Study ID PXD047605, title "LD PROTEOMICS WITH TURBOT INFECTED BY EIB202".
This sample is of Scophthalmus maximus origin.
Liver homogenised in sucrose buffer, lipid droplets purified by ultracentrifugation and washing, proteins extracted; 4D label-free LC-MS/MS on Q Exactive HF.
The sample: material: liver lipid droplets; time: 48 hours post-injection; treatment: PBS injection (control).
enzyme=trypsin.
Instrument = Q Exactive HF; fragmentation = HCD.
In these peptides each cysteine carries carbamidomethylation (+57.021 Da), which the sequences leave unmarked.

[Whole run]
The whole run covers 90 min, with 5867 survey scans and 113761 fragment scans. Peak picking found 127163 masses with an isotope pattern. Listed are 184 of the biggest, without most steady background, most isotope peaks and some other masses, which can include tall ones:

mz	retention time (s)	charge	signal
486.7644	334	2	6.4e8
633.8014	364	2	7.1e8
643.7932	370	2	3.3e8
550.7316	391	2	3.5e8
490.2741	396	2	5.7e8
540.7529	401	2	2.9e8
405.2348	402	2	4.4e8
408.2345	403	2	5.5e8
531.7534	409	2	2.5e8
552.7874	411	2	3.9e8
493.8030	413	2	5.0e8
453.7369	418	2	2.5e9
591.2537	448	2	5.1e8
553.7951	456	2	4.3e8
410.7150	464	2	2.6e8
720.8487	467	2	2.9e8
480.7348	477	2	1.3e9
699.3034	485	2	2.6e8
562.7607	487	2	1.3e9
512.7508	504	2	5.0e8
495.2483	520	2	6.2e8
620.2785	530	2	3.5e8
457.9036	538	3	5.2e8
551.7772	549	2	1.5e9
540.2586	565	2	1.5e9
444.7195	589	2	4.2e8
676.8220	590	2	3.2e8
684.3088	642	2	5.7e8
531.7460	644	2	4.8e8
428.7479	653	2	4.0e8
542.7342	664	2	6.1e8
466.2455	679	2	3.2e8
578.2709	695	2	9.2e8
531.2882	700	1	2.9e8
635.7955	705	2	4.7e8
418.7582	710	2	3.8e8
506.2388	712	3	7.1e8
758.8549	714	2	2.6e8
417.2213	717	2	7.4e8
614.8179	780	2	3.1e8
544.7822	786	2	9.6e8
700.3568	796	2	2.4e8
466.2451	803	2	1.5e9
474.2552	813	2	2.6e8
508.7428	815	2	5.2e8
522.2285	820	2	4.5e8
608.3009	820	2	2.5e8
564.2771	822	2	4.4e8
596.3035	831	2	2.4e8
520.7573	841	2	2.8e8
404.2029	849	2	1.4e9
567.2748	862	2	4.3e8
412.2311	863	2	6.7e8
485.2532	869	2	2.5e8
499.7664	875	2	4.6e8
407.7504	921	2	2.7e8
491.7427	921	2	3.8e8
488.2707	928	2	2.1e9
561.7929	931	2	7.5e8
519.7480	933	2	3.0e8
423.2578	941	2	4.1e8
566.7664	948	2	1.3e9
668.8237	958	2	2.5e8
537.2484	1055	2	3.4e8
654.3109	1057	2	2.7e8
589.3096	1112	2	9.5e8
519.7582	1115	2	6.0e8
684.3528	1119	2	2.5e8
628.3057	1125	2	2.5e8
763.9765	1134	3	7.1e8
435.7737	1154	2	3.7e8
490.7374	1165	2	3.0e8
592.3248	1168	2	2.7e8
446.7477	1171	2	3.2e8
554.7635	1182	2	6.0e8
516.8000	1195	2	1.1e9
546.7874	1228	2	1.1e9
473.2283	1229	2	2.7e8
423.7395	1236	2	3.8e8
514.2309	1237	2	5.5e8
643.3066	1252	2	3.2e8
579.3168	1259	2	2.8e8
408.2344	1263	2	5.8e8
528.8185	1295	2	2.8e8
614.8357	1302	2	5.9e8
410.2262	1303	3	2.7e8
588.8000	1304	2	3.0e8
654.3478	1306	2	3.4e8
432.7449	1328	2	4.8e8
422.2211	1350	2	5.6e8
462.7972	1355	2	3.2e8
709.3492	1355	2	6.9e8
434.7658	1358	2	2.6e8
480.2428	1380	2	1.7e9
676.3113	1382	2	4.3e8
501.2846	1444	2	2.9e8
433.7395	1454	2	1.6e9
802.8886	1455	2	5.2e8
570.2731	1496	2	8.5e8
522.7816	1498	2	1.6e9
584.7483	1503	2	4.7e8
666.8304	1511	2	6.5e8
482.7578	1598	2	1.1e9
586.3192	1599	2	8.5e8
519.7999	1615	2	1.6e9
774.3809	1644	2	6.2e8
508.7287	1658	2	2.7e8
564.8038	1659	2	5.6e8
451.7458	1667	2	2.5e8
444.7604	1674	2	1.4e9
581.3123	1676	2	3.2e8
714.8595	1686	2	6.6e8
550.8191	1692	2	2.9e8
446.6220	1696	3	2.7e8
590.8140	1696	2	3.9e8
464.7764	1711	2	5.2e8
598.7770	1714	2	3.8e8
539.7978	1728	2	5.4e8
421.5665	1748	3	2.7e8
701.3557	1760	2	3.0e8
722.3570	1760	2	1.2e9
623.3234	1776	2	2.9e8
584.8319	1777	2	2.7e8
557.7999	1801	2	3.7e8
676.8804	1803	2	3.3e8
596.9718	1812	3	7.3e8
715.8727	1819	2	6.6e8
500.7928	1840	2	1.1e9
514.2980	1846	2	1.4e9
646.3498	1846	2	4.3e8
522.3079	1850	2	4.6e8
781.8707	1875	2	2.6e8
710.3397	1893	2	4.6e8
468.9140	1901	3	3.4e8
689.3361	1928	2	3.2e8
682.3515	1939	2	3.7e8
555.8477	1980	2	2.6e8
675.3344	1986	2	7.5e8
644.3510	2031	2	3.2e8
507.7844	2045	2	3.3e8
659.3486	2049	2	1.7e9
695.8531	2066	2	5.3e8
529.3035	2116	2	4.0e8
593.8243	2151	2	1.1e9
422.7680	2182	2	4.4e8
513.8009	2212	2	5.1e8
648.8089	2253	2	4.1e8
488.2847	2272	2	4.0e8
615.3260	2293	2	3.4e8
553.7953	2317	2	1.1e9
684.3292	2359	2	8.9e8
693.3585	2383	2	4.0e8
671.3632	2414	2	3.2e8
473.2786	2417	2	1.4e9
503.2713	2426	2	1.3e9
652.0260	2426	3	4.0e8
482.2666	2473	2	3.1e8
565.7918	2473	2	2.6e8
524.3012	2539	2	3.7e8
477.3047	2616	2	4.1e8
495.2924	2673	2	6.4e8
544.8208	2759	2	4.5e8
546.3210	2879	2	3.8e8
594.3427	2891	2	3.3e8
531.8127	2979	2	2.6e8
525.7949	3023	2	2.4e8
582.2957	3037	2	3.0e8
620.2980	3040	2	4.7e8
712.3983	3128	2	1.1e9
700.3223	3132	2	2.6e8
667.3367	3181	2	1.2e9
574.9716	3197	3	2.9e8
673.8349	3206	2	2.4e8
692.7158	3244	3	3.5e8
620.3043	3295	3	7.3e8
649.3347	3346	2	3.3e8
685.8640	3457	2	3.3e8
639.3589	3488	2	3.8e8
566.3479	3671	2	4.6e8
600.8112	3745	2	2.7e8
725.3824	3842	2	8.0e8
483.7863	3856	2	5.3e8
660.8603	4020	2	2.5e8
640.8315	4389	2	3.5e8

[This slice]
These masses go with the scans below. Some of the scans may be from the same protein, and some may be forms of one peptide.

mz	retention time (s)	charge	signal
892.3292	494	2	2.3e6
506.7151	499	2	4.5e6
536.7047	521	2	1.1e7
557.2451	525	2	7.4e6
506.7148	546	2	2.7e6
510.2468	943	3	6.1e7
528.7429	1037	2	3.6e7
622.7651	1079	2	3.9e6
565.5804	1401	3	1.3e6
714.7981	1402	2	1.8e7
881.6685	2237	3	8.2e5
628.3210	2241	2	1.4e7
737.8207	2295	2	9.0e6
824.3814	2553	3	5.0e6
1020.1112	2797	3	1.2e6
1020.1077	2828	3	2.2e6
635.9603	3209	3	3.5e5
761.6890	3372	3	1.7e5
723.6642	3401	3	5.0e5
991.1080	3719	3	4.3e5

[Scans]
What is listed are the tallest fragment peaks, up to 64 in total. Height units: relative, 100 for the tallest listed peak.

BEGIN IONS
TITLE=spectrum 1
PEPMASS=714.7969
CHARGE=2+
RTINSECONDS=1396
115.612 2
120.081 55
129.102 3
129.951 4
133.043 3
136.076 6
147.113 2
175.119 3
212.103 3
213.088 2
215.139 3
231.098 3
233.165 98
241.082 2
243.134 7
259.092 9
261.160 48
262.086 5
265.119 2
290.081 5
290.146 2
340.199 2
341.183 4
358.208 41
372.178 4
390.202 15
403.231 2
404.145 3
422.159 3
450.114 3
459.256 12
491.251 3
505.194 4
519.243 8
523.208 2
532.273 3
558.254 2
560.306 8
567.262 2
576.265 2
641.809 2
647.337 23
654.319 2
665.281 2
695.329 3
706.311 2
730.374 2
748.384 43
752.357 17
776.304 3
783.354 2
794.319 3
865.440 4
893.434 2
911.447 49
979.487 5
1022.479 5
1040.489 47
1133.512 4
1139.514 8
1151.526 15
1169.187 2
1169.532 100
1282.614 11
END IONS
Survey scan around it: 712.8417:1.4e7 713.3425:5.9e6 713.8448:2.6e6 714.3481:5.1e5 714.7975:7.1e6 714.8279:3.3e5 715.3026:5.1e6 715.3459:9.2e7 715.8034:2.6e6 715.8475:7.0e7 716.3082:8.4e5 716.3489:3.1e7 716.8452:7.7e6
Peptide call: CECNLGYELDR
Confidence in the match: 0.90
Protein: Fibrillin-1 (SMAX5B_012734, A0A2U9BBN6)
Matched peaks:
133.043 a1
136.076 imm(Y)
175.119 y1
262.086 a2
290.081 b2
290.146 y2
403.231 y3
450.114 b3
532.273 y4
695.329 y5
752.357 y6
865.440 y7
979.487 y8
1139.514 y9
Apparently also in the isolation window: FLEEYTSTTPNK [z=2] - y1 147.113, b2 261.160, y3 358.208, b3 390.202, y4 459.256, b4 519.243, y5 560.306, y6 647.337, y7 748.384, b6 783.354, y8 911.447, y9 1040.489, b10 1169.532, y11 1282.614

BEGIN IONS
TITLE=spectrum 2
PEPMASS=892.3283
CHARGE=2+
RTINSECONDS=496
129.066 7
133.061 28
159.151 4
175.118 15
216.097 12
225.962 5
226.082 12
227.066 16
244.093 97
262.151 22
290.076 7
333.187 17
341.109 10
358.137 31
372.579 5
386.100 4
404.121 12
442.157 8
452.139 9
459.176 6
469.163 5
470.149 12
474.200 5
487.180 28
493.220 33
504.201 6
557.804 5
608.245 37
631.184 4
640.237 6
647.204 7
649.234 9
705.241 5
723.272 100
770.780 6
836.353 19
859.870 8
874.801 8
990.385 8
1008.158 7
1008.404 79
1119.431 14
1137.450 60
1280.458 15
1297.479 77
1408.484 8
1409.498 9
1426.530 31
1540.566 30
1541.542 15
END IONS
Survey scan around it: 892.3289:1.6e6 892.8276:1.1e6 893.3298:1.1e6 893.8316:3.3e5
Peptide call: DQNECEDGIDDCASR
Confidence in the match: 0.99
Protein: Fibrillin-1 (SMAX5B_012734, A0A2U9BBN6)
Matched peaks:
175.118 y1
216.097 a2
226.082 b2-H2O
227.066 b2-NH3
244.093 b2
262.151 y2
333.187 y3
341.109 b3-NH3
358.137 b3
404.121 int(NEC)
469.163 b4-H2O
470.149 b4-NH3
487.180 b4
493.220 y4
608.245 y5
640.237 y11-H2O++
647.204 b5
649.234 y11++
705.241 y12-NH3++
723.272 y6
770.780 y13++
836.353 y7
990.385 y9-H2O
1008.404 y9
1119.431 y10-H2O
1137.450 y10
1280.458 y11-NH3
1297.479 y11
1408.484 y12-H2O
1409.498 y12-NH3
1426.530 y12
1540.566 y13

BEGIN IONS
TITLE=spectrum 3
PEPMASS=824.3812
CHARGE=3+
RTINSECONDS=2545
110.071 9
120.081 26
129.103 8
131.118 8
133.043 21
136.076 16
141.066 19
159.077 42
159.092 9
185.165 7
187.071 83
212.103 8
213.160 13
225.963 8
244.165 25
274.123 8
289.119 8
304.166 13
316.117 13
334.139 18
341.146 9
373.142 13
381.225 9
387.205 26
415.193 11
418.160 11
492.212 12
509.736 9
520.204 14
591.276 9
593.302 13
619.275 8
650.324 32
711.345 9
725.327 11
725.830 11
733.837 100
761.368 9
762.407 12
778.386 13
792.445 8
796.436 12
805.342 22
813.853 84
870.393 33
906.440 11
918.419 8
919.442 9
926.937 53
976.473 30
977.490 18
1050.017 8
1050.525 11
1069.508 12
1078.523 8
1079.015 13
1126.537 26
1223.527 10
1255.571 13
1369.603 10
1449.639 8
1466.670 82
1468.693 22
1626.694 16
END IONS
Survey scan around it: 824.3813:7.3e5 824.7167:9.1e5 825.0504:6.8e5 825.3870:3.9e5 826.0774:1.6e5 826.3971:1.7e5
Peptide call: GEEGFVLLCPNEGYQQGPDHPK
Confidence in the match: 0.99
Protein: Fibrillin-1 (SMAX5B_012734, A0A2U9BBN6)
Matched peaks:
110.071 imm(H)
120.081 imm(F)
129.103 y1-H2O
133.043 imm(C(cam))
136.076 imm(Y)
159.077 a2
185.165 int(VL-CO)
187.071 b2
212.103 int(PN)
213.160 int(VL)
244.165 y2
274.123 int(LC)
304.166 int(GFV)
316.117 b3
334.139 int(EGF)
341.146 int(PNE)
373.142 b4
381.225 y3
387.205 int(LLC)
492.212 a5
520.204 b5
591.276 a6
593.302 y5
619.275 b6
650.324 y6
725.327 y13-NH3++
725.830 y13-NH3++ isotope
733.837 y13++
761.368 y7-NH3
778.386 y7
805.342 y14-NH3++
813.853 y14++
870.393 y15++
906.440 y8
918.419 y16-NH3++
926.937 y16++
976.473 y17++
1050.017 y18++
1050.525 y18++ isotope
1069.508 y9
1078.523 y19++
1079.015 y19++ isotope
1126.537 y10
1255.571 y11
1369.603 y12
1449.639 y13-NH3
1466.670 y13
1626.694 y14

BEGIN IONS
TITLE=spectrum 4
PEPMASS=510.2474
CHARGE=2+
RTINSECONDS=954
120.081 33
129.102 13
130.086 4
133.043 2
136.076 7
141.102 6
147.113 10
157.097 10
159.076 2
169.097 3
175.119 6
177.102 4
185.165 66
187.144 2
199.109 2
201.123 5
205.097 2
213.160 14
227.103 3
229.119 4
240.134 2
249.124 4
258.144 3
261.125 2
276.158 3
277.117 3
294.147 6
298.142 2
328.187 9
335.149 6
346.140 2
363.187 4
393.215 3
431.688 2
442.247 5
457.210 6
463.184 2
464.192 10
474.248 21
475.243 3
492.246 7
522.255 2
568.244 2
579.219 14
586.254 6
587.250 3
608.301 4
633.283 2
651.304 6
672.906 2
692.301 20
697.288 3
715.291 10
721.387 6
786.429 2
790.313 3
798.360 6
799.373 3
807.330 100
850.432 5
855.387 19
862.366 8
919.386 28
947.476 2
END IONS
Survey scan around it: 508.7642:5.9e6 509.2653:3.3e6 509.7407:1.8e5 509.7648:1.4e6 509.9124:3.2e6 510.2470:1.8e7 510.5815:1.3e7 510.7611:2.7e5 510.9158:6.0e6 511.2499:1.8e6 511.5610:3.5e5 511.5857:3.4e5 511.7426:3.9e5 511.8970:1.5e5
Peptide call: VIDIDECR
Confidence in the match: 0.99
Protein: Fibrillin-1 (SMAX5B_012734, A0A2U9BBN6)
Matched peaks:
133.043 imm(C(cam))
175.119 y1
185.165 a2
201.123 int(ID-CO)
213.160 b2
229.119 int(ID)
328.187 b3
335.149 y2
464.192 y3
579.219 y4
692.301 y5
807.330 y6
Apparently also in the isolation window: VGFEEYM(+15.99)K [z=2] - y1 147.113, b2 157.097, y2 294.147, y3 457.210, y4 586.254, y5 715.291, y6 862.366, y7 919.386

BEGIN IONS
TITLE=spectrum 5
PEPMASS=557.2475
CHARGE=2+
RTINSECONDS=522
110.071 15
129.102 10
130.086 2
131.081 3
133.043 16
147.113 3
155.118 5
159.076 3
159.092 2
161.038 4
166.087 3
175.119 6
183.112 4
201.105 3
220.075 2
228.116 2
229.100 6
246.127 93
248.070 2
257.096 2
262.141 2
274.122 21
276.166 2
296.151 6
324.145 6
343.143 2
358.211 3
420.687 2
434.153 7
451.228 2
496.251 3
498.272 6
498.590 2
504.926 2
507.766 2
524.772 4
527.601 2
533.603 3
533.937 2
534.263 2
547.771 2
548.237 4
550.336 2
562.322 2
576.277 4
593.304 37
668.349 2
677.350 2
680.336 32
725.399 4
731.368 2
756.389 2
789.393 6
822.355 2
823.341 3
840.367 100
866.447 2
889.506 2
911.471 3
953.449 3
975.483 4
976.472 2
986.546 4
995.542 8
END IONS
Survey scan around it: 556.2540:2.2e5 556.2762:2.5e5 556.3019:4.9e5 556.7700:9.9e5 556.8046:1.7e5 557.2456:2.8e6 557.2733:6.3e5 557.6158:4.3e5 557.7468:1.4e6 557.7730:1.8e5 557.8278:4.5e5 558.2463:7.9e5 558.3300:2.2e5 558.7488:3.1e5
Peptide call: CICSPGYTR
Confidence in the match: 0.99
Protein: Fibrillin-1 (SMAX5B_012734, A0A2U9BBN6)
Matched peaks:
133.043 a1
175.119 y1
220.075 int(CS-CO)
246.127 a2
248.070 int(CS)
274.122 b2
276.166 y2
420.687 y7++
434.153 b3
496.251 y4
548.237 precursor-H2O++
576.277 y5-NH3
593.304 y5
680.336 y6
822.355 y7-H2O
823.341 y7-NH3
840.367 y7
953.449 y8

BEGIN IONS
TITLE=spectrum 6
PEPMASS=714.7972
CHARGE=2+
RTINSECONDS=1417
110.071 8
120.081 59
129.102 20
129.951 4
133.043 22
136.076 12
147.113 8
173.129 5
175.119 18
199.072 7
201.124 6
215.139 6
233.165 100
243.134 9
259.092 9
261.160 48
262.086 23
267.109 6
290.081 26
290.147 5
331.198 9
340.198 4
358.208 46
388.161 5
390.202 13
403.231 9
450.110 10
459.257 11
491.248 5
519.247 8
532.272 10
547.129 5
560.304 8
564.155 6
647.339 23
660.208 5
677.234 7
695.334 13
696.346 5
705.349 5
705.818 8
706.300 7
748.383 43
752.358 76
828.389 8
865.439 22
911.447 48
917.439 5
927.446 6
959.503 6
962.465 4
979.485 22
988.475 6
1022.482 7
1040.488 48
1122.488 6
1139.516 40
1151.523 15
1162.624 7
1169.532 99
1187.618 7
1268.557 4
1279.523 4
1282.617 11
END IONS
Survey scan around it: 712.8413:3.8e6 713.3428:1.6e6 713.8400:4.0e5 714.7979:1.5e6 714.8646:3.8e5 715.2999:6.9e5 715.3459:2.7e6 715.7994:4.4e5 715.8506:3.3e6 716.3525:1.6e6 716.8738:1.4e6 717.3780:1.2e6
Same precursor as scan 1 and at about the same time. Recurring here: that scan's y2, y3, y4, y5, y6, y7, y8 and y9.
Peptide call: CECNLGYELDR
Confidence in the match: 0.99
Protein: Fibrillin-1 (SMAX5B_012734, A0A2U9BBN6)
Matched peaks:
133.043 a1
136.076 imm(Y)
175.119 y1
262.086 a2
290.081 b2
290.147 y2
403.231 y3
450.110 b3
532.272 y4
547.129 b4-NH3
564.155 b4
660.208 b5-NH3
677.234 b5
695.334 y5
752.358 y6
865.439 y7
962.465 y8-NH3
979.485 y8
1122.488 y9-NH3
1139.516 y9
1268.557 y10
Apparently also in the isolation window: FLEEYTSTTPNK [z=2] - y1 147.113, b2 261.160, y3 358.208, b3 390.202, y4 459.257, b4 519.247, y5 560.304, y6 647.339, y7 748.383, y8 911.447, y9 1040.488, b10 1169.532, y11 1282.617

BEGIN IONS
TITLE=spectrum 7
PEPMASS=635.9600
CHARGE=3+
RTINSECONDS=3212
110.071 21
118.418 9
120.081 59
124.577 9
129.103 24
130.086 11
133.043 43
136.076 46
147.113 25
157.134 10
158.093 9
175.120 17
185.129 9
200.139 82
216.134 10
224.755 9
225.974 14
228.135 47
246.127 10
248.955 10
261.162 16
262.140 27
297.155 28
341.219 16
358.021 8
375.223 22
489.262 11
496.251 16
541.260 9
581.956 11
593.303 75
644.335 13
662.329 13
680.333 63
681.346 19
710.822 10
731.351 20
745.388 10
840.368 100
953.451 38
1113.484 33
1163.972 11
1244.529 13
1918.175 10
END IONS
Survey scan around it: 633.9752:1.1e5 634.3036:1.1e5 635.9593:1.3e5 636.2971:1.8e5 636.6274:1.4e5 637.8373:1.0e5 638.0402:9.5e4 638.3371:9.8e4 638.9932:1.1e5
Against scan 5, this peptide measures about 792.38 Da heavier. Recurring here: that scan's y1, y4, y5, y6, y7 and y8.
Peptide call: NLIGTYMCICSPGYTR
Confidence in the match: 0.99
Protein: Fibrillin-1 (SMAX5B_012734, A0A2U9BBN6)
Matched peaks:
133.043 imm(C(cam))
136.076 imm(Y)
158.093 y1-NH3
175.120 y1
200.139 a2
228.135 b2
297.155 y5++
341.219 b3
496.251 y4
593.303 y5
644.335 b6-H2O
662.329 y6-H2O
680.333 y6
840.368 y7
953.451 y8
1113.484 y9
1244.529 y10

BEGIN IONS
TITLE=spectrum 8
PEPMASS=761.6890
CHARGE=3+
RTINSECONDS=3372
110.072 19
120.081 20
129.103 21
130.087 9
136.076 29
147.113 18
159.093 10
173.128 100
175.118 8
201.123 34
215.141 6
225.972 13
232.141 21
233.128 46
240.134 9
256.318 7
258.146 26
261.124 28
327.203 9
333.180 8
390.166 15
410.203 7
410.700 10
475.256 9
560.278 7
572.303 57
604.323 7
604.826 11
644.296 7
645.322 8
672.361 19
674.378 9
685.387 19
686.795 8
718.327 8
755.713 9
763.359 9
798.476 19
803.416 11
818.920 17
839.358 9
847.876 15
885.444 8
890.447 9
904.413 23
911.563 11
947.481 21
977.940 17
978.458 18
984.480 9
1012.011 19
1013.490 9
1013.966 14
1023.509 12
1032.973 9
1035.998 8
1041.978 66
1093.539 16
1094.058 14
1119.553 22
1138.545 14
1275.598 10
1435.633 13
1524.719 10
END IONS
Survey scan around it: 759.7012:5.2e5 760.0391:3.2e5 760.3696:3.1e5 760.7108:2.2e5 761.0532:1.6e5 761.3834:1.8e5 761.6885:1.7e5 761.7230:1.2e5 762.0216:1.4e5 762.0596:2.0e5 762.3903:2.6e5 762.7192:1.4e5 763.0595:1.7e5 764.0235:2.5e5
Peptide call: TVGAFLCVCHDGYELTLDGR
Confidence in the match: 0.99
Protein: Fibrillin-1 (SMAX5B_012734, A0A2U9BBN6)
Matched peaks:
110.072 imm(H)
120.081 imm(F)
136.076 imm(Y)
173.128 a2
175.118 y1
201.123 b2
215.141 int(LT)
232.141 y2
240.134 b3-H2O
258.146 b3
674.378 y6
718.327 y12++
803.416 y7
839.358 y14-NH3++
847.876 y14++
904.413 y15++
977.940 y16++
1023.509 y9
1032.973 y18-H2O++
1041.978 y18++
1138.545 y10
1275.598 y11
1435.633 y12

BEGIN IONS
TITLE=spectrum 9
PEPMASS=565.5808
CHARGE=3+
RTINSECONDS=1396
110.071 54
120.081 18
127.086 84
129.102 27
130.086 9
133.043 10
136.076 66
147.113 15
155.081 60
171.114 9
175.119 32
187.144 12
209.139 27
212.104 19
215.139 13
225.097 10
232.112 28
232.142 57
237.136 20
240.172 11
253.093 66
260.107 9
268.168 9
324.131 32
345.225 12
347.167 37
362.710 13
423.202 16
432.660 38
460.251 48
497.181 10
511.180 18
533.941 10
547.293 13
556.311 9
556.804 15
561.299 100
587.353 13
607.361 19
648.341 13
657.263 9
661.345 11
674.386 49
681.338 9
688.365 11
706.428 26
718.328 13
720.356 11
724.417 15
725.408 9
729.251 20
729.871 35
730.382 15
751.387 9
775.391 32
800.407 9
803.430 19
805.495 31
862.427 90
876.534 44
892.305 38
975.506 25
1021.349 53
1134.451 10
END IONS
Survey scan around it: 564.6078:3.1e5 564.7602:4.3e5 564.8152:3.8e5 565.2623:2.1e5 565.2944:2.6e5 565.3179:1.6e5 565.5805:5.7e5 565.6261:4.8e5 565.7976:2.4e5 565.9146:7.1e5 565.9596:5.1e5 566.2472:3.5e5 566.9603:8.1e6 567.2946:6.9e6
Compared with scan 8, the neutral mass is about 588.32 Da lighter. Shared peaks include scan 8's y1, y2, y6, y7 and y12++.
Peptide call: CVCHDGYELTLDGR
Confidence in the match: 0.99
Protein: Fibrillin-1 (SMAX5B_012734, A0A2U9BBN6)
Matched peaks:
110.071 imm(H)
133.043 a1
136.076 imm(Y)
175.119 y1
232.112 a2
232.142 y2
260.107 b2
347.167 y3
460.251 y4
511.180 b8++
561.299 y5
674.386 y6
718.328 y12++
729.251 b6
803.430 y7
892.305 b7
1021.349 b8
1134.451 b9

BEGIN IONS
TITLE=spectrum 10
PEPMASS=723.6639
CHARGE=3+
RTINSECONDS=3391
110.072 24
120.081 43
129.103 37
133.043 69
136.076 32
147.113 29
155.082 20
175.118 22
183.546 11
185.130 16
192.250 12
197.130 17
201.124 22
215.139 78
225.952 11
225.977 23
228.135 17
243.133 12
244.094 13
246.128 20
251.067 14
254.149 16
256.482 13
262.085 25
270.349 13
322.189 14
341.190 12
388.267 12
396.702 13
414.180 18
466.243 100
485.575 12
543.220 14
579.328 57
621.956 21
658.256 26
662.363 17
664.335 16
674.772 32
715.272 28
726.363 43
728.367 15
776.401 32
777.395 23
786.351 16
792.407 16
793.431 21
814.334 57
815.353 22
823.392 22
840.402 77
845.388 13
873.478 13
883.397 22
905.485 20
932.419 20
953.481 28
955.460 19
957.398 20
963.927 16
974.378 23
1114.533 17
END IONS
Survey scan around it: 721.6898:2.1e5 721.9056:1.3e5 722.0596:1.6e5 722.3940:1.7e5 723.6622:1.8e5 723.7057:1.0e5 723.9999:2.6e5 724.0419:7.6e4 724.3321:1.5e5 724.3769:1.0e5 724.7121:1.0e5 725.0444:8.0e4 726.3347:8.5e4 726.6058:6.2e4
Peptide call: EIPGVCEN(+0.98)GVCINM(+15.99)IGSFR
Confidence in the match: 0.90
Protein: Fibrillin-1 (SMAX5B_012734, A0A2U9BBN6)
Matched peaks:
120.081 imm(F)
133.043 imm(C(cam))
175.118 y1
215.139 a2
243.133 b2
254.149 int(PGV)
322.189 y2
414.180 int(PGVC)
466.243 y4
543.220 int(PGVCE)
579.328 y5
662.363 y6-CH4SO
726.363 y6
776.401 y7-CH4SO
823.392 y7-NH3
840.402 y7
953.481 y8
957.398 b9
963.927 y17++

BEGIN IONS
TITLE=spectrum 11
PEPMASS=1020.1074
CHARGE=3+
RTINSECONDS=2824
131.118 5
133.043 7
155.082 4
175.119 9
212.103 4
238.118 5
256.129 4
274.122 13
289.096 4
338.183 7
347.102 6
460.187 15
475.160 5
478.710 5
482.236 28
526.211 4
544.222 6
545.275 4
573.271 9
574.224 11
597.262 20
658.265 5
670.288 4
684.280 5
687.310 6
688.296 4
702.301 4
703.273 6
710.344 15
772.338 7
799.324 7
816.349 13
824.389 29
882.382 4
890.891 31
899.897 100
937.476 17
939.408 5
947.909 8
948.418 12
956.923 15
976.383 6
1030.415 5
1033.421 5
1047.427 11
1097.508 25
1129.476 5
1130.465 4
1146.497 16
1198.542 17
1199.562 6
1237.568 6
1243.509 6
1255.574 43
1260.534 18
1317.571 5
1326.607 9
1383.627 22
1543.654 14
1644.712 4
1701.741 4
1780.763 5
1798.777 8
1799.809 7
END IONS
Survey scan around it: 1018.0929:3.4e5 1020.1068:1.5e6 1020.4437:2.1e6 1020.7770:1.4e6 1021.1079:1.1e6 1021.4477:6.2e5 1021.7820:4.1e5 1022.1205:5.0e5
Peptide call: LCADINECAVNPGTCGAGTCLNLDGSYR
Confidence in the match: 0.99
Protein: Fibrillin-1 (SMAX5B_012734, A0A2U9BBN6)
Matched peaks:
133.043 imm(C(cam))
155.082 int(PG)
175.119 y1
212.103 int(NP)
238.118 int(PGT-H2O)
256.129 int(PGT)
274.122 b2
289.096 int(CGA)
338.183 y2
347.102 int(CAD)
460.187 b4
475.160 int(NECA)
482.236 y4
544.222 int(PGTCGA)
545.275 a5
573.271 b5
597.262 y5
670.288 b6-NH3
687.310 b6
710.344 y6
772.338 y14++
799.324 b7-NH3
816.349 b7
824.389 y7
890.891 y17-H2O++
899.897 y17++
937.476 y8
947.909 y18-H2O++
948.418 y18-NH3++
956.923 y18++
976.383 b8
1030.415 b9-NH3
1047.427 b9
1097.508 y9
1129.476 b10-NH3
1146.497 b10
1198.542 y10
1237.568 y11-H2O
1243.509 y23++
1255.574 y11
1260.534 b11
1326.607 y12
1383.627 y13
1543.654 y14
1644.712 y15
1701.741 y16
1780.763 y17-H2O
1798.777 y17

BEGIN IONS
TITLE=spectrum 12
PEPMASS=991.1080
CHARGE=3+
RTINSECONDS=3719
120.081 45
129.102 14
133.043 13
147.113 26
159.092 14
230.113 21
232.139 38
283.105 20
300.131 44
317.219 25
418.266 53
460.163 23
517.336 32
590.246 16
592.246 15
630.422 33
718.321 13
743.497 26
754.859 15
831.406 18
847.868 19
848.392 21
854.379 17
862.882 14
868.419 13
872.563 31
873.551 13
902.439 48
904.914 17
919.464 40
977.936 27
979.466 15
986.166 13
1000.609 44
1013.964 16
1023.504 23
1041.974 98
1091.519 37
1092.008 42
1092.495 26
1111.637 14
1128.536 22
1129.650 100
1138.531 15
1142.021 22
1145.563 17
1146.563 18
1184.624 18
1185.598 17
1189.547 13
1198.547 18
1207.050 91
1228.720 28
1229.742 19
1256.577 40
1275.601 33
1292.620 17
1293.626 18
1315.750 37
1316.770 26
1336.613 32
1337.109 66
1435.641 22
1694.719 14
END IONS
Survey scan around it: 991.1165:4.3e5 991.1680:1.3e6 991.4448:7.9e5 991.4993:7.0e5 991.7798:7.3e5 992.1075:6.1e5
Peptide call: no confident match

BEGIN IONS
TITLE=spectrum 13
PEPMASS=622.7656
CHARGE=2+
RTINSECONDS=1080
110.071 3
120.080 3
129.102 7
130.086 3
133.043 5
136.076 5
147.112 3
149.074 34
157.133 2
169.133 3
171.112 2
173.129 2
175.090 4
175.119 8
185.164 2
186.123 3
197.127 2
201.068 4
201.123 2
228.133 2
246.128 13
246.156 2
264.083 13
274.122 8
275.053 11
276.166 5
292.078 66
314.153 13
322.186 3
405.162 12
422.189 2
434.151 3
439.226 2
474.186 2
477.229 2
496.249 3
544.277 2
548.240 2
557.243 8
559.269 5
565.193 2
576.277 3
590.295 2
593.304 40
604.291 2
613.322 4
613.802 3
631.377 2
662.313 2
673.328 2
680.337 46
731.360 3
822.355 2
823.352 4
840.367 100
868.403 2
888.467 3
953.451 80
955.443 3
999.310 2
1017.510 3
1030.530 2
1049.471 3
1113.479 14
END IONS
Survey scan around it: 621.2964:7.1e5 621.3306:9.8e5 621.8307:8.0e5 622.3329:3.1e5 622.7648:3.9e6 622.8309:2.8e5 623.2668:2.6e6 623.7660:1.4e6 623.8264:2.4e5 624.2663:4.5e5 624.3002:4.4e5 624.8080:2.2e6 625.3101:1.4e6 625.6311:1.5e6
Compared with scan 5, the neutral mass is about 131.04 Da heavier. Recurring here: scan 5's y1, y2, y4, y5, y6, y7 and y8. Moved by the same mass: that scan's b2 to 405.162 (b3 here), b3 to 565.193 (b4 here).
Peptide call: MCICSPGYTR
Confidence in the match: 0.99
Protein: Fibrillin-1 (SMAX5B_012734, A0A2U9BBN6)
Matched peaks:
133.043 imm(C(cam))
136.076 imm(Y)
175.119 y1
246.128 int(CI-CO)
264.083 a2
274.122 int(CI)
276.166 y2
292.078 b2
405.162 b3
434.151 int(CIC)
439.226 y3
477.229 y8++
496.249 y4
548.240 y9-H2O++
557.243 y9++
565.193 b4
576.277 y5-NH3
593.304 y5
680.337 y6
822.355 y7-H2O
840.367 y7
953.451 y8
1113.479 y9

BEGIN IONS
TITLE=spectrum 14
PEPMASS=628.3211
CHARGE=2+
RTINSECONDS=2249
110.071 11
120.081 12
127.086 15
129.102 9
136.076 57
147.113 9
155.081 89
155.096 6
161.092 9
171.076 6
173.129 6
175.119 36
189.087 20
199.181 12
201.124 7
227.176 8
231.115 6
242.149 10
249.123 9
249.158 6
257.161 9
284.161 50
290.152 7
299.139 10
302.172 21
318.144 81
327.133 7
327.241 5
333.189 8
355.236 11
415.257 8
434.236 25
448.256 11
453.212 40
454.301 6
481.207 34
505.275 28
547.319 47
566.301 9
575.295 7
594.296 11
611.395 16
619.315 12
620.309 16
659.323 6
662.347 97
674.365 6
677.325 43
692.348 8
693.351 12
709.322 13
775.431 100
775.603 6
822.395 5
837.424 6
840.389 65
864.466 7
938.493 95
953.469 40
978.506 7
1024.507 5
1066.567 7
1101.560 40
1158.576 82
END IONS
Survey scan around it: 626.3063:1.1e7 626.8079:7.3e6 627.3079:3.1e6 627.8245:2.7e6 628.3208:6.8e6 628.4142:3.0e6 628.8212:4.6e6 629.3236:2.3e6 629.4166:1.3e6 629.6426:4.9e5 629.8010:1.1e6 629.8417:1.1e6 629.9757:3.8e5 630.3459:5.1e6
Peptide call: PGYYIDITTGR
Confidence in the match: 0.99
Protein: Fibrillin-1 (SMAX5B_012734, A0A2U9BBN6)
Matched peaks:
127.086 a2
136.076 imm(Y)
155.081 b2
175.119 y1
290.152 a3
299.139 int(YY-CO)
318.144 b3
327.133 int(YY)
333.189 y3
434.236 y4
453.212 a4
481.207 b4
547.319 y5
566.301 a5
594.296 b5
619.315 precursor-H2O++
662.347 y6
709.322 b6
775.431 y7
822.395 b7
938.493 y8
1024.507 b9
1101.560 y9
1158.576 y10

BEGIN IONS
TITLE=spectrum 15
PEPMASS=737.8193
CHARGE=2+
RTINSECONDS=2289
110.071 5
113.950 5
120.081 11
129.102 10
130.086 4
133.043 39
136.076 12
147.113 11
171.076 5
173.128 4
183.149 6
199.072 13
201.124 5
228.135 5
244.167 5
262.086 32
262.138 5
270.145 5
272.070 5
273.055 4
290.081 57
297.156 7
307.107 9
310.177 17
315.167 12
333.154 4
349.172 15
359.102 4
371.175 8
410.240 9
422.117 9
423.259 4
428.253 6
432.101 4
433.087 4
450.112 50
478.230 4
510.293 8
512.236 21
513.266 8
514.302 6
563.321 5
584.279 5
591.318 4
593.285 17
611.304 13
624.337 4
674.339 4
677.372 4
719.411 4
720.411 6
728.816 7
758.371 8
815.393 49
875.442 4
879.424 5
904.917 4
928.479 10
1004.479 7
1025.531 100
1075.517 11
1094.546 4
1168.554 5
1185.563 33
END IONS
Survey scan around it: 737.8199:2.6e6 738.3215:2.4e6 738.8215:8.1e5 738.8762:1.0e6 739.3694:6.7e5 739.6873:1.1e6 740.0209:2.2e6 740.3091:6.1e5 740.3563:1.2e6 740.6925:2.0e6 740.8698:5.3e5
Peptide call: CECPIGFVYSDK
Confidence in the match: 0.99
Protein: Fibrillin-1 (SMAX5B_012734, A0A2U9BBN6)
Matched peaks:
120.081 imm(F)
129.102 y1-H2O
130.086 y1-NH3
133.043 a1
136.076 imm(Y)
147.113 y1
262.086 a2
262.138 y2
272.070 b2-H2O
290.081 b2
349.172 y3
371.175 y6-NH3++
422.117 a3
432.101 b3-H2O
450.112 b3
512.236 y4
513.266 y9++
514.302 int(PIGFV)
584.279 y10-H2O++
593.285 y10++
611.304 y5
728.816 precursor-H2O++
758.371 y6
815.393 y7
928.479 y8
1025.531 y9
1185.563 y10

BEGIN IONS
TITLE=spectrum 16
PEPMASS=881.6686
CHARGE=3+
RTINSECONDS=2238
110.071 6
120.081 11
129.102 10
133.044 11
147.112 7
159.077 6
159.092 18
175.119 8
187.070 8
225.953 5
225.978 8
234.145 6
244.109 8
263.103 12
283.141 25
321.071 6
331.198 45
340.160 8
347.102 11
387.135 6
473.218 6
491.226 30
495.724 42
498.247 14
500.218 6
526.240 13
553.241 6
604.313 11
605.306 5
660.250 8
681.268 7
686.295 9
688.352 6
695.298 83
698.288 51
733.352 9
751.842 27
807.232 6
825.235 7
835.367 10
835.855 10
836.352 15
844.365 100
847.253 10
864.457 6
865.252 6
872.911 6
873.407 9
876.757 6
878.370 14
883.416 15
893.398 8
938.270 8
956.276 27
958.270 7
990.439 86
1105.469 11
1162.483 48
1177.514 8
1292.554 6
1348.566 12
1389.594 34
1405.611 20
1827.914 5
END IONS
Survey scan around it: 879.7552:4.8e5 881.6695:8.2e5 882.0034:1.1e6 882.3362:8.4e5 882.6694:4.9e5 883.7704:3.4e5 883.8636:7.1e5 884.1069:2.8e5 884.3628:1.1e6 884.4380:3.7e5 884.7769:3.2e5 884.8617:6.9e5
Peptide call: GECCCTGMPGQGWGDPCEICPSK
Confidence in the match: 0.99
Protein: Fibrillin-1 (SMAX5B_012734, A0A2U9BBN6)
Matched peaks:
129.102 y1-H2O
133.044 imm(C(cam))
147.112 y1
159.077 a2
159.092 imm(W)
187.070 b2
234.145 y2
244.109 int(GW)
283.141 int(PGQ)
321.071 int(CC)
331.198 y3
340.160 int(PGQG)
347.102 b3
387.135 int(PCE)
473.218 y4-H2O
491.226 y4
495.724 y8++
500.218 int(PCEI)
526.240 int(PGQGW)
553.241 y9++
604.313 y5
660.250 int(PCEIC)
733.352 y6
807.232 b7-H2O
825.235 b7
835.367 y15-H2O++
835.855 y15-NH3++
836.352 y15-NH3++ isotope
844.365 y15++
893.398 y7
938.270 b8-H2O
956.276 b8
990.439 y8
1105.469 y9
1162.483 y10
1348.566 y11

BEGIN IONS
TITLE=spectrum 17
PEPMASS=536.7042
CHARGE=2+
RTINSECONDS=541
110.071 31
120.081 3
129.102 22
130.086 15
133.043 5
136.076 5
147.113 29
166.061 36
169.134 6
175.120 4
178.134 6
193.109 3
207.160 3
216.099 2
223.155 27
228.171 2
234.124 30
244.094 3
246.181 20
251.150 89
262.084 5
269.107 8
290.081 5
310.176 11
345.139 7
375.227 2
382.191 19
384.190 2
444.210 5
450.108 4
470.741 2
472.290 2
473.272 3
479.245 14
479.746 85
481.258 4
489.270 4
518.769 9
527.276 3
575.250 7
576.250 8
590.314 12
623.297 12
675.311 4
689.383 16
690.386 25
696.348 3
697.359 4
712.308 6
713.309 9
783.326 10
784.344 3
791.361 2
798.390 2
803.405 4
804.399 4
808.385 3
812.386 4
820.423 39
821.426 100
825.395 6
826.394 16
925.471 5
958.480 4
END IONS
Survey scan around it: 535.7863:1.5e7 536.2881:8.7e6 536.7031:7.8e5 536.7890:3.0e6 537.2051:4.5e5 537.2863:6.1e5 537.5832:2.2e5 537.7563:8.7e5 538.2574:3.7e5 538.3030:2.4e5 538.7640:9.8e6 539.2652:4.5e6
Peptide call: CECPMGYR
Confidence in the match: 0.90
Protein: Fibrillin-1 (SMAX5B_012734, A0A2U9BBN6)
Matched peaks:
133.043 a1
136.076 imm(Y)
175.120 y1
262.084 a2
290.081 b2
450.108 b3
623.297 y5
783.326 y6
Apparently also in the isolation window: LHMVTNEVK [z=2] - y1 147.113, y2 246.181, b2 251.150, b3 382.191, b4 481.258, y4 489.270, y5 590.314, y6 689.383, b6 696.348, y7 820.423, b7 825.395

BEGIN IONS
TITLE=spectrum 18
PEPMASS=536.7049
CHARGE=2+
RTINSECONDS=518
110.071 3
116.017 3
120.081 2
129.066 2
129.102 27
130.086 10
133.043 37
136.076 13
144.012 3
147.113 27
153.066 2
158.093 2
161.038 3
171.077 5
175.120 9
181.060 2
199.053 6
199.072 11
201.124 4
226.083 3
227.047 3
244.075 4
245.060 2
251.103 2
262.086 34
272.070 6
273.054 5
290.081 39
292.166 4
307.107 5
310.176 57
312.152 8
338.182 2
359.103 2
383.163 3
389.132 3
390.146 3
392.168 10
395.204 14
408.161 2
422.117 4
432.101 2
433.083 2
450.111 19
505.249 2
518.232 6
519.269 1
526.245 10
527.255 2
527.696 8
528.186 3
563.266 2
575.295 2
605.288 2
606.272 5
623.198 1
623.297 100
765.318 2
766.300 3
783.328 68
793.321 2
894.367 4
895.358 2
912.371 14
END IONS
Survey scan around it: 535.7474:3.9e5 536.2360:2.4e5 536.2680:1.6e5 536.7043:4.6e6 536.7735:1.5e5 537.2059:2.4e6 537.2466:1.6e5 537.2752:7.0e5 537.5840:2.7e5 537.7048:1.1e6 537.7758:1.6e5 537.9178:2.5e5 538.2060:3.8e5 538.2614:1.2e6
The same precursor as scan 17 and at about the same time. Recurring here: scan 17's b2, b3, y1, y5 and y6.
Peptide call: CECPMGYR
Confidence in the match: 0.99
Protein: Fibrillin-1 (SMAX5B_012734, A0A2U9BBN6)
Matched peaks:
133.043 a1
136.076 imm(Y)
158.093 y1-NH3
175.120 y1
262.086 a2
272.070 b2-H2O
290.081 b2
312.152 y5++
338.182 y2
389.132 int(CPM)
392.168 y6++
395.204 y3
422.117 a3
432.101 b3-H2O
450.111 b3
526.245 y4
527.696 precursor-H2O++
528.186 precursor-NH3++
606.272 y5-NH3
623.297 y5
766.300 y6-NH3
783.328 y6
894.367 y7-H2O
912.371 y7

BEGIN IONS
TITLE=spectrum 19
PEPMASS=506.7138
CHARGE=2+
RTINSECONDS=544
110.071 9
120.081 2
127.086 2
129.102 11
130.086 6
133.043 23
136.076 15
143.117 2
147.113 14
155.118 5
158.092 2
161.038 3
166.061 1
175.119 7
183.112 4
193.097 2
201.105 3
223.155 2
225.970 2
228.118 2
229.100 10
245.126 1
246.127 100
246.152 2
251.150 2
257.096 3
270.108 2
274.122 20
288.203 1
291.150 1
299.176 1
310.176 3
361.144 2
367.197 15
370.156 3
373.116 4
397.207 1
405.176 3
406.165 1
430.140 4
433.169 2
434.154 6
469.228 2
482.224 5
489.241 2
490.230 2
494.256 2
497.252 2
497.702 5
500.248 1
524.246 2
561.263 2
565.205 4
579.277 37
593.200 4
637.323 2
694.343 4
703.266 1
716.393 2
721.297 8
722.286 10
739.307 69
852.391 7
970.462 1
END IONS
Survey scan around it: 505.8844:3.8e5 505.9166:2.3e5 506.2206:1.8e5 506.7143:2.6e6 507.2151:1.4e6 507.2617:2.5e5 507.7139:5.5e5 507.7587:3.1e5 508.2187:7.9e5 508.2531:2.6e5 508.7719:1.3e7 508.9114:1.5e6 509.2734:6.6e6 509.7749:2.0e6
Peptide call: CICPN(+0.98)GYK
Confidence in the match: 0.99
Protein: Fibrillin-1 (SMAX5B_012734, A0A2U9BBN6)
Matched peaks:
129.102 y1-H2O
130.086 y1-NH3
133.043 a1
136.076 imm(Y)
147.113 y1
246.127 a2
270.108 int(PN(+0.98)G)
274.122 b2
310.176 y2
367.197 y3
370.156 y6++
373.116 int(CPN(+0.98))
430.140 int(CPN(+0.98)G)
433.169 int(PN(+0.98)GY)
434.154 b3
482.224 y4
579.277 y5
722.286 y6-NH3
739.307 y6
852.391 y7

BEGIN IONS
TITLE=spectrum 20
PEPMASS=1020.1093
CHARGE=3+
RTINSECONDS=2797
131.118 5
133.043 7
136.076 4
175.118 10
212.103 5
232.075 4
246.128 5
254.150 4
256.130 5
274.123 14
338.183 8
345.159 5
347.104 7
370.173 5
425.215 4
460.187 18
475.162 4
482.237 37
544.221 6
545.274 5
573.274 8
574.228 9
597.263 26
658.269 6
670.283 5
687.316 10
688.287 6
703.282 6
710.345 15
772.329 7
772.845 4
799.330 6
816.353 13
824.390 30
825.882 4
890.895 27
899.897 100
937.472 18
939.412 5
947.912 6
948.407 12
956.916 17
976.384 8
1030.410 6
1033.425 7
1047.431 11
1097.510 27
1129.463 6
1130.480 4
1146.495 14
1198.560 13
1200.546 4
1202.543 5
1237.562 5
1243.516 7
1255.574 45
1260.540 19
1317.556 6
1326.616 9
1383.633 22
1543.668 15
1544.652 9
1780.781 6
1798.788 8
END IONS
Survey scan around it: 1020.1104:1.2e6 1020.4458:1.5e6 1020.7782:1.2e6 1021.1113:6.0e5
Same precursor as scan 11 and at about the same time. The peaks in common include scan 11's y12, y13, y14, y14++, y17, y17++, y18++ and y23++.
Peptide call: LCADINECAVNPGTCGAGTCLNLDGSYR
Confidence in the match: 0.99
Protein: Fibrillin-1 (SMAX5B_012734, A0A2U9BBN6)
Matched peaks:
133.043 imm(C(cam))
136.076 imm(Y)
175.118 y1
212.103 int(NP)
232.075 int(CA)
246.128 a2
256.130 int(PGT)
274.123 b2
338.183 y2
345.159 b3
347.104 int(CAD)
370.173 int(NPGT)
425.215 y3
460.187 b4
475.162 int(NECA)
482.237 y4
544.221 int(PGTCGA)
545.274 a5
573.274 b5
597.263 y5
670.283 b6-NH3
687.316 b6
710.345 y6
772.329 y14++
799.330 b7-NH3
816.353 b7
824.390 y7
890.895 y17-H2O++
899.897 y17++
937.472 y8
947.912 y18-H2O++
948.407 y18-NH3++
956.916 y18++
976.384 b8
1030.410 b9-NH3
1047.431 b9
1097.510 y9
1129.463 b10-NH3
1146.495 b10
1198.560 y10
1237.562 y11-H2O
1243.516 y23++
1255.574 y11
1260.540 b11
1326.616 y12
1383.633 y13
1543.668 y14
1780.781 y17-H2O
1798.788 y17

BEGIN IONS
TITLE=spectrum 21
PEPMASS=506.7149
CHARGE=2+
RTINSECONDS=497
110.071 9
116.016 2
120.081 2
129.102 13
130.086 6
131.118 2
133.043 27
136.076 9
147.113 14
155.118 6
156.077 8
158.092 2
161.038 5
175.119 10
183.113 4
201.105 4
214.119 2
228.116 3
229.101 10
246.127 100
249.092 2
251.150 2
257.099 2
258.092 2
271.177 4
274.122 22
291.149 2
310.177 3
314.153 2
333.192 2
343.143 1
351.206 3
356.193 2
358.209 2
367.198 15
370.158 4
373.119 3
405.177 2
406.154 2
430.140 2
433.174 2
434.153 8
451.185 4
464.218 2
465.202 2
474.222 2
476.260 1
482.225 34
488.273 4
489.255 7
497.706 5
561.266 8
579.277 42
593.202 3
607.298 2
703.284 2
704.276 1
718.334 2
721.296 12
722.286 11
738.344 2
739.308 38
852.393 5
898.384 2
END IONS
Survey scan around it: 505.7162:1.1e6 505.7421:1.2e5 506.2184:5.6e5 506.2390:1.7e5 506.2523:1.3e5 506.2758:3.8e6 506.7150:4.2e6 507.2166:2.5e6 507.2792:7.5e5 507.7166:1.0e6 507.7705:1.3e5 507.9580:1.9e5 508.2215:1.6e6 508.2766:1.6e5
The same precursor as scan 19. The peaks in common include scan 19's y1, y2, y3, y4, y5, y6, y6++ and y7.
Peptide call: CICPN(+0.98)GYK
Confidence in the match: 0.99
Protein: Fibrillin-1 (SMAX5B_012734, A0A2U9BBN6)
Matched peaks:
129.102 y1-H2O
130.086 y1-NH3
133.043 a1
136.076 imm(Y)
147.113 y1
246.127 a2
258.092 int(CP)
274.122 b2
310.177 y2
367.198 y3
370.158 y6++
373.119 int(CPN(+0.98))
406.154 a3
430.140 int(CPN(+0.98)G)
433.174 int(PN(+0.98)GY)
434.153 b3
464.218 y4-H2O
465.202 y4-NH3
482.225 y4
497.706 precursor-H2O++
579.277 y5
722.286 y6-NH3
739.308 y6
852.393 y7

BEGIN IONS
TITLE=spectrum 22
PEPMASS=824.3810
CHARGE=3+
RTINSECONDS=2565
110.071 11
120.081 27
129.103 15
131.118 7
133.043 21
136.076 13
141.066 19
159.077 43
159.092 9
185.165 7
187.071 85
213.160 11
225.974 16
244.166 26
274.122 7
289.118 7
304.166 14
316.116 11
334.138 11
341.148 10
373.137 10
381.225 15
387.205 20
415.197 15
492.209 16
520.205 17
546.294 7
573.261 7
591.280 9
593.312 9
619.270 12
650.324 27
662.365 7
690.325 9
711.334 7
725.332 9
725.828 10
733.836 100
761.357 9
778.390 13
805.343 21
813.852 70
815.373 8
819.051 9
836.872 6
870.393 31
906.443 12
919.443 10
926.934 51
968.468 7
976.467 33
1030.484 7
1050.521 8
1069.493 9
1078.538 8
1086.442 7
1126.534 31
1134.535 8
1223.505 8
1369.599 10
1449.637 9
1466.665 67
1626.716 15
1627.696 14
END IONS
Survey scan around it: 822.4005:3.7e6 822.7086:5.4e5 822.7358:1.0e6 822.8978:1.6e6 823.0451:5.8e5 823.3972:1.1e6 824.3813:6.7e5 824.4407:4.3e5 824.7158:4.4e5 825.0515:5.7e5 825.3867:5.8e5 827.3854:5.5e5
Same precursor as scan 3 and at about the same time. Shared peaks include that scan's y12, y13, y13++, y14, y14++, y15++, y16++ and y17++.
Peptide call: GEEGFVLLCPNEGYQQGPDHPK
Confidence in the match: 0.99
Protein: Fibrillin-1 (SMAX5B_012734, A0A2U9BBN6)
Matched peaks:
110.071 imm(H)
120.081 imm(F)
129.103 y1-H2O
133.043 imm(C(cam))
136.076 imm(Y)
159.077 a2
185.165 int(VL-CO)
187.071 b2
213.160 int(VL)
244.166 y2
274.122 int(LC)
304.166 int(GFV)
316.116 b3
334.138 int(EGF)
341.148 int(PNE)
373.137 b4
381.225 y3
387.205 int(LLC)
492.209 a5
520.205 b5
591.280 a6
593.312 y5
619.270 b6
650.324 y6
725.332 y13-NH3++
725.828 y13-NH3++ isotope
733.836 y13++
761.357 y7-NH3
778.390 y7
805.343 y14-NH3++
813.852 y14++
870.393 y15++
906.443 y8
926.934 y16++
976.467 y17++
1069.493 y9
1126.534 y10
1134.535 y20-NH3++
1369.599 y12
1449.637 y13-NH3
1466.665 y13
1626.716 y14

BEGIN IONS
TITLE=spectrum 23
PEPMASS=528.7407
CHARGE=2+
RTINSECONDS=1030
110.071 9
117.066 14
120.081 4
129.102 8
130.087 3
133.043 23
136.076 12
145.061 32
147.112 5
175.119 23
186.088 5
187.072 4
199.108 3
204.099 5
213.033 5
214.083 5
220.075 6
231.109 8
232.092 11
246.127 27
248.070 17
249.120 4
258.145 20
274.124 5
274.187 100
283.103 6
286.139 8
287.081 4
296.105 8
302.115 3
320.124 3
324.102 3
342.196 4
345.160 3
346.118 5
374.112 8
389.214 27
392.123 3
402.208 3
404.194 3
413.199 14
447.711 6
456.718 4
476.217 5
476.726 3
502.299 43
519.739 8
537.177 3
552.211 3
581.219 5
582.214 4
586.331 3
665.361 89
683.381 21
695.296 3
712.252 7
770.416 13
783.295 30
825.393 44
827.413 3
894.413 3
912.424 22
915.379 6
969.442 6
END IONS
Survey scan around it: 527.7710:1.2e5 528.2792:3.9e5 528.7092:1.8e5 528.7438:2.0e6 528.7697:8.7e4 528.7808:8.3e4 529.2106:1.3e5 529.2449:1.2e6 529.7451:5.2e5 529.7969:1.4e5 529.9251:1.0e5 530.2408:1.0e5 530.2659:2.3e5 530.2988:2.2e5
Peptide call: SGSCYLDVR
Confidence in the match: 0.99
Protein: Fibrillin-1 (SMAX5B_012734, A0A2U9BBN6)
Matched peaks:
117.066 a2
133.043 imm(C(cam))
136.076 imm(Y)
145.061 b2
175.119 y1
204.099 a3
214.083 b3-H2O
220.075 int(SC-CO)
232.092 b3
248.070 int(SC)
274.187 y2
296.105 int(CY-CO)
324.102 int(CY)
374.112 b4-H2O
389.214 y3
392.123 b4
404.194 y6-H2O++
413.199 y6++
447.711 y7-H2O++
456.718 y7++
476.217 y8-H2O++
502.299 y4
519.739 precursor-H2O++
537.177 b5-H2O
552.211 int(CYLD)
665.361 y5
783.295 b7
825.393 y6
894.413 y7-H2O
912.424 y7
969.442 y8

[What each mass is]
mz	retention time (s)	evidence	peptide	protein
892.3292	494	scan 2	DQNECEDGIDDCASR	Fibrillin-1 (A0A2U9BBN6)
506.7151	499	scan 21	CICPN(+0.98)GYK	Fibrillin-1 (A0A2U9BBN6)
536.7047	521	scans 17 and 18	CECPMGYR	Fibrillin-1 (A0A2U9BBN6)
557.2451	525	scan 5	CICSPGYTR	Fibrillin-1 (A0A2U9BBN6)
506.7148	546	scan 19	CICPN(+0.98)GYK	Fibrillin-1 (A0A2U9BBN6)
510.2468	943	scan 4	VIDIDECR	Fibrillin-1 (A0A2U9BBN6)
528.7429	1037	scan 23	SGSCYLDVR	Fibrillin-1 (A0A2U9BBN6)
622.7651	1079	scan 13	MCICSPGYTR	Fibrillin-1 (A0A2U9BBN6)
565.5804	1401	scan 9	CVCHDGYELTLDGR	Fibrillin-1 (A0A2U9BBN6)
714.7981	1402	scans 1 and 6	CECNLGYELDR	Fibrillin-1 (A0A2U9BBN6)
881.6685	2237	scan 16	GECCCTGMPGQGWGDPCEICPSK	Fibrillin-1 (A0A2U9BBN6)
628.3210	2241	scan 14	PGYYIDITTGR	Fibrillin-1 (A0A2U9BBN6)
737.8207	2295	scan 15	CECPIGFVYSDK	Fibrillin-1 (A0A2U9BBN6)
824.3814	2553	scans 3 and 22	GEEGFVLLCPNEGYQQGPDHPK	Fibrillin-1 (A0A2U9BBN6)
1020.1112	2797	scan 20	LCADINECAVNPGTCGAGTCLNLDGSYR	Fibrillin-1 (A0A2U9BBN6)
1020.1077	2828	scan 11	LCADINECAVNPGTCGAGTCLNLDGSYR	Fibrillin-1 (A0A2U9BBN6)
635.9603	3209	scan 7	NLIGTYMCICSPGYTR	Fibrillin-1 (A0A2U9BBN6)
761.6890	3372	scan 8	TVGAFLCVCHDGYELTLDGR	Fibrillin-1 (A0A2U9BBN6)
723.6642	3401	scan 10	EIPGVCEN(+0.98)GVCINM(+15.99)IGSFR	Fibrillin-1 (A0A2U9BBN6)
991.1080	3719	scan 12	unknown	-

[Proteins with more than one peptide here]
- Scans 1, 2, 3, 4, 5, 6, 7, 8, 9, 10, 11, 13, 14, 15, 16, 17, 18, 19, 20, 21, 22 and 23: 17 peptides of Fibrillin-1 (SMAX5B_012734, A0A2U9BBN6). These scans cover residues 1511-1521, 1572-1580, 1795-1844, 1916-1923, 1991-2038, 2122-2166, 2190-2197, 2288-2302 and 2308-2323 of its 2913 residues.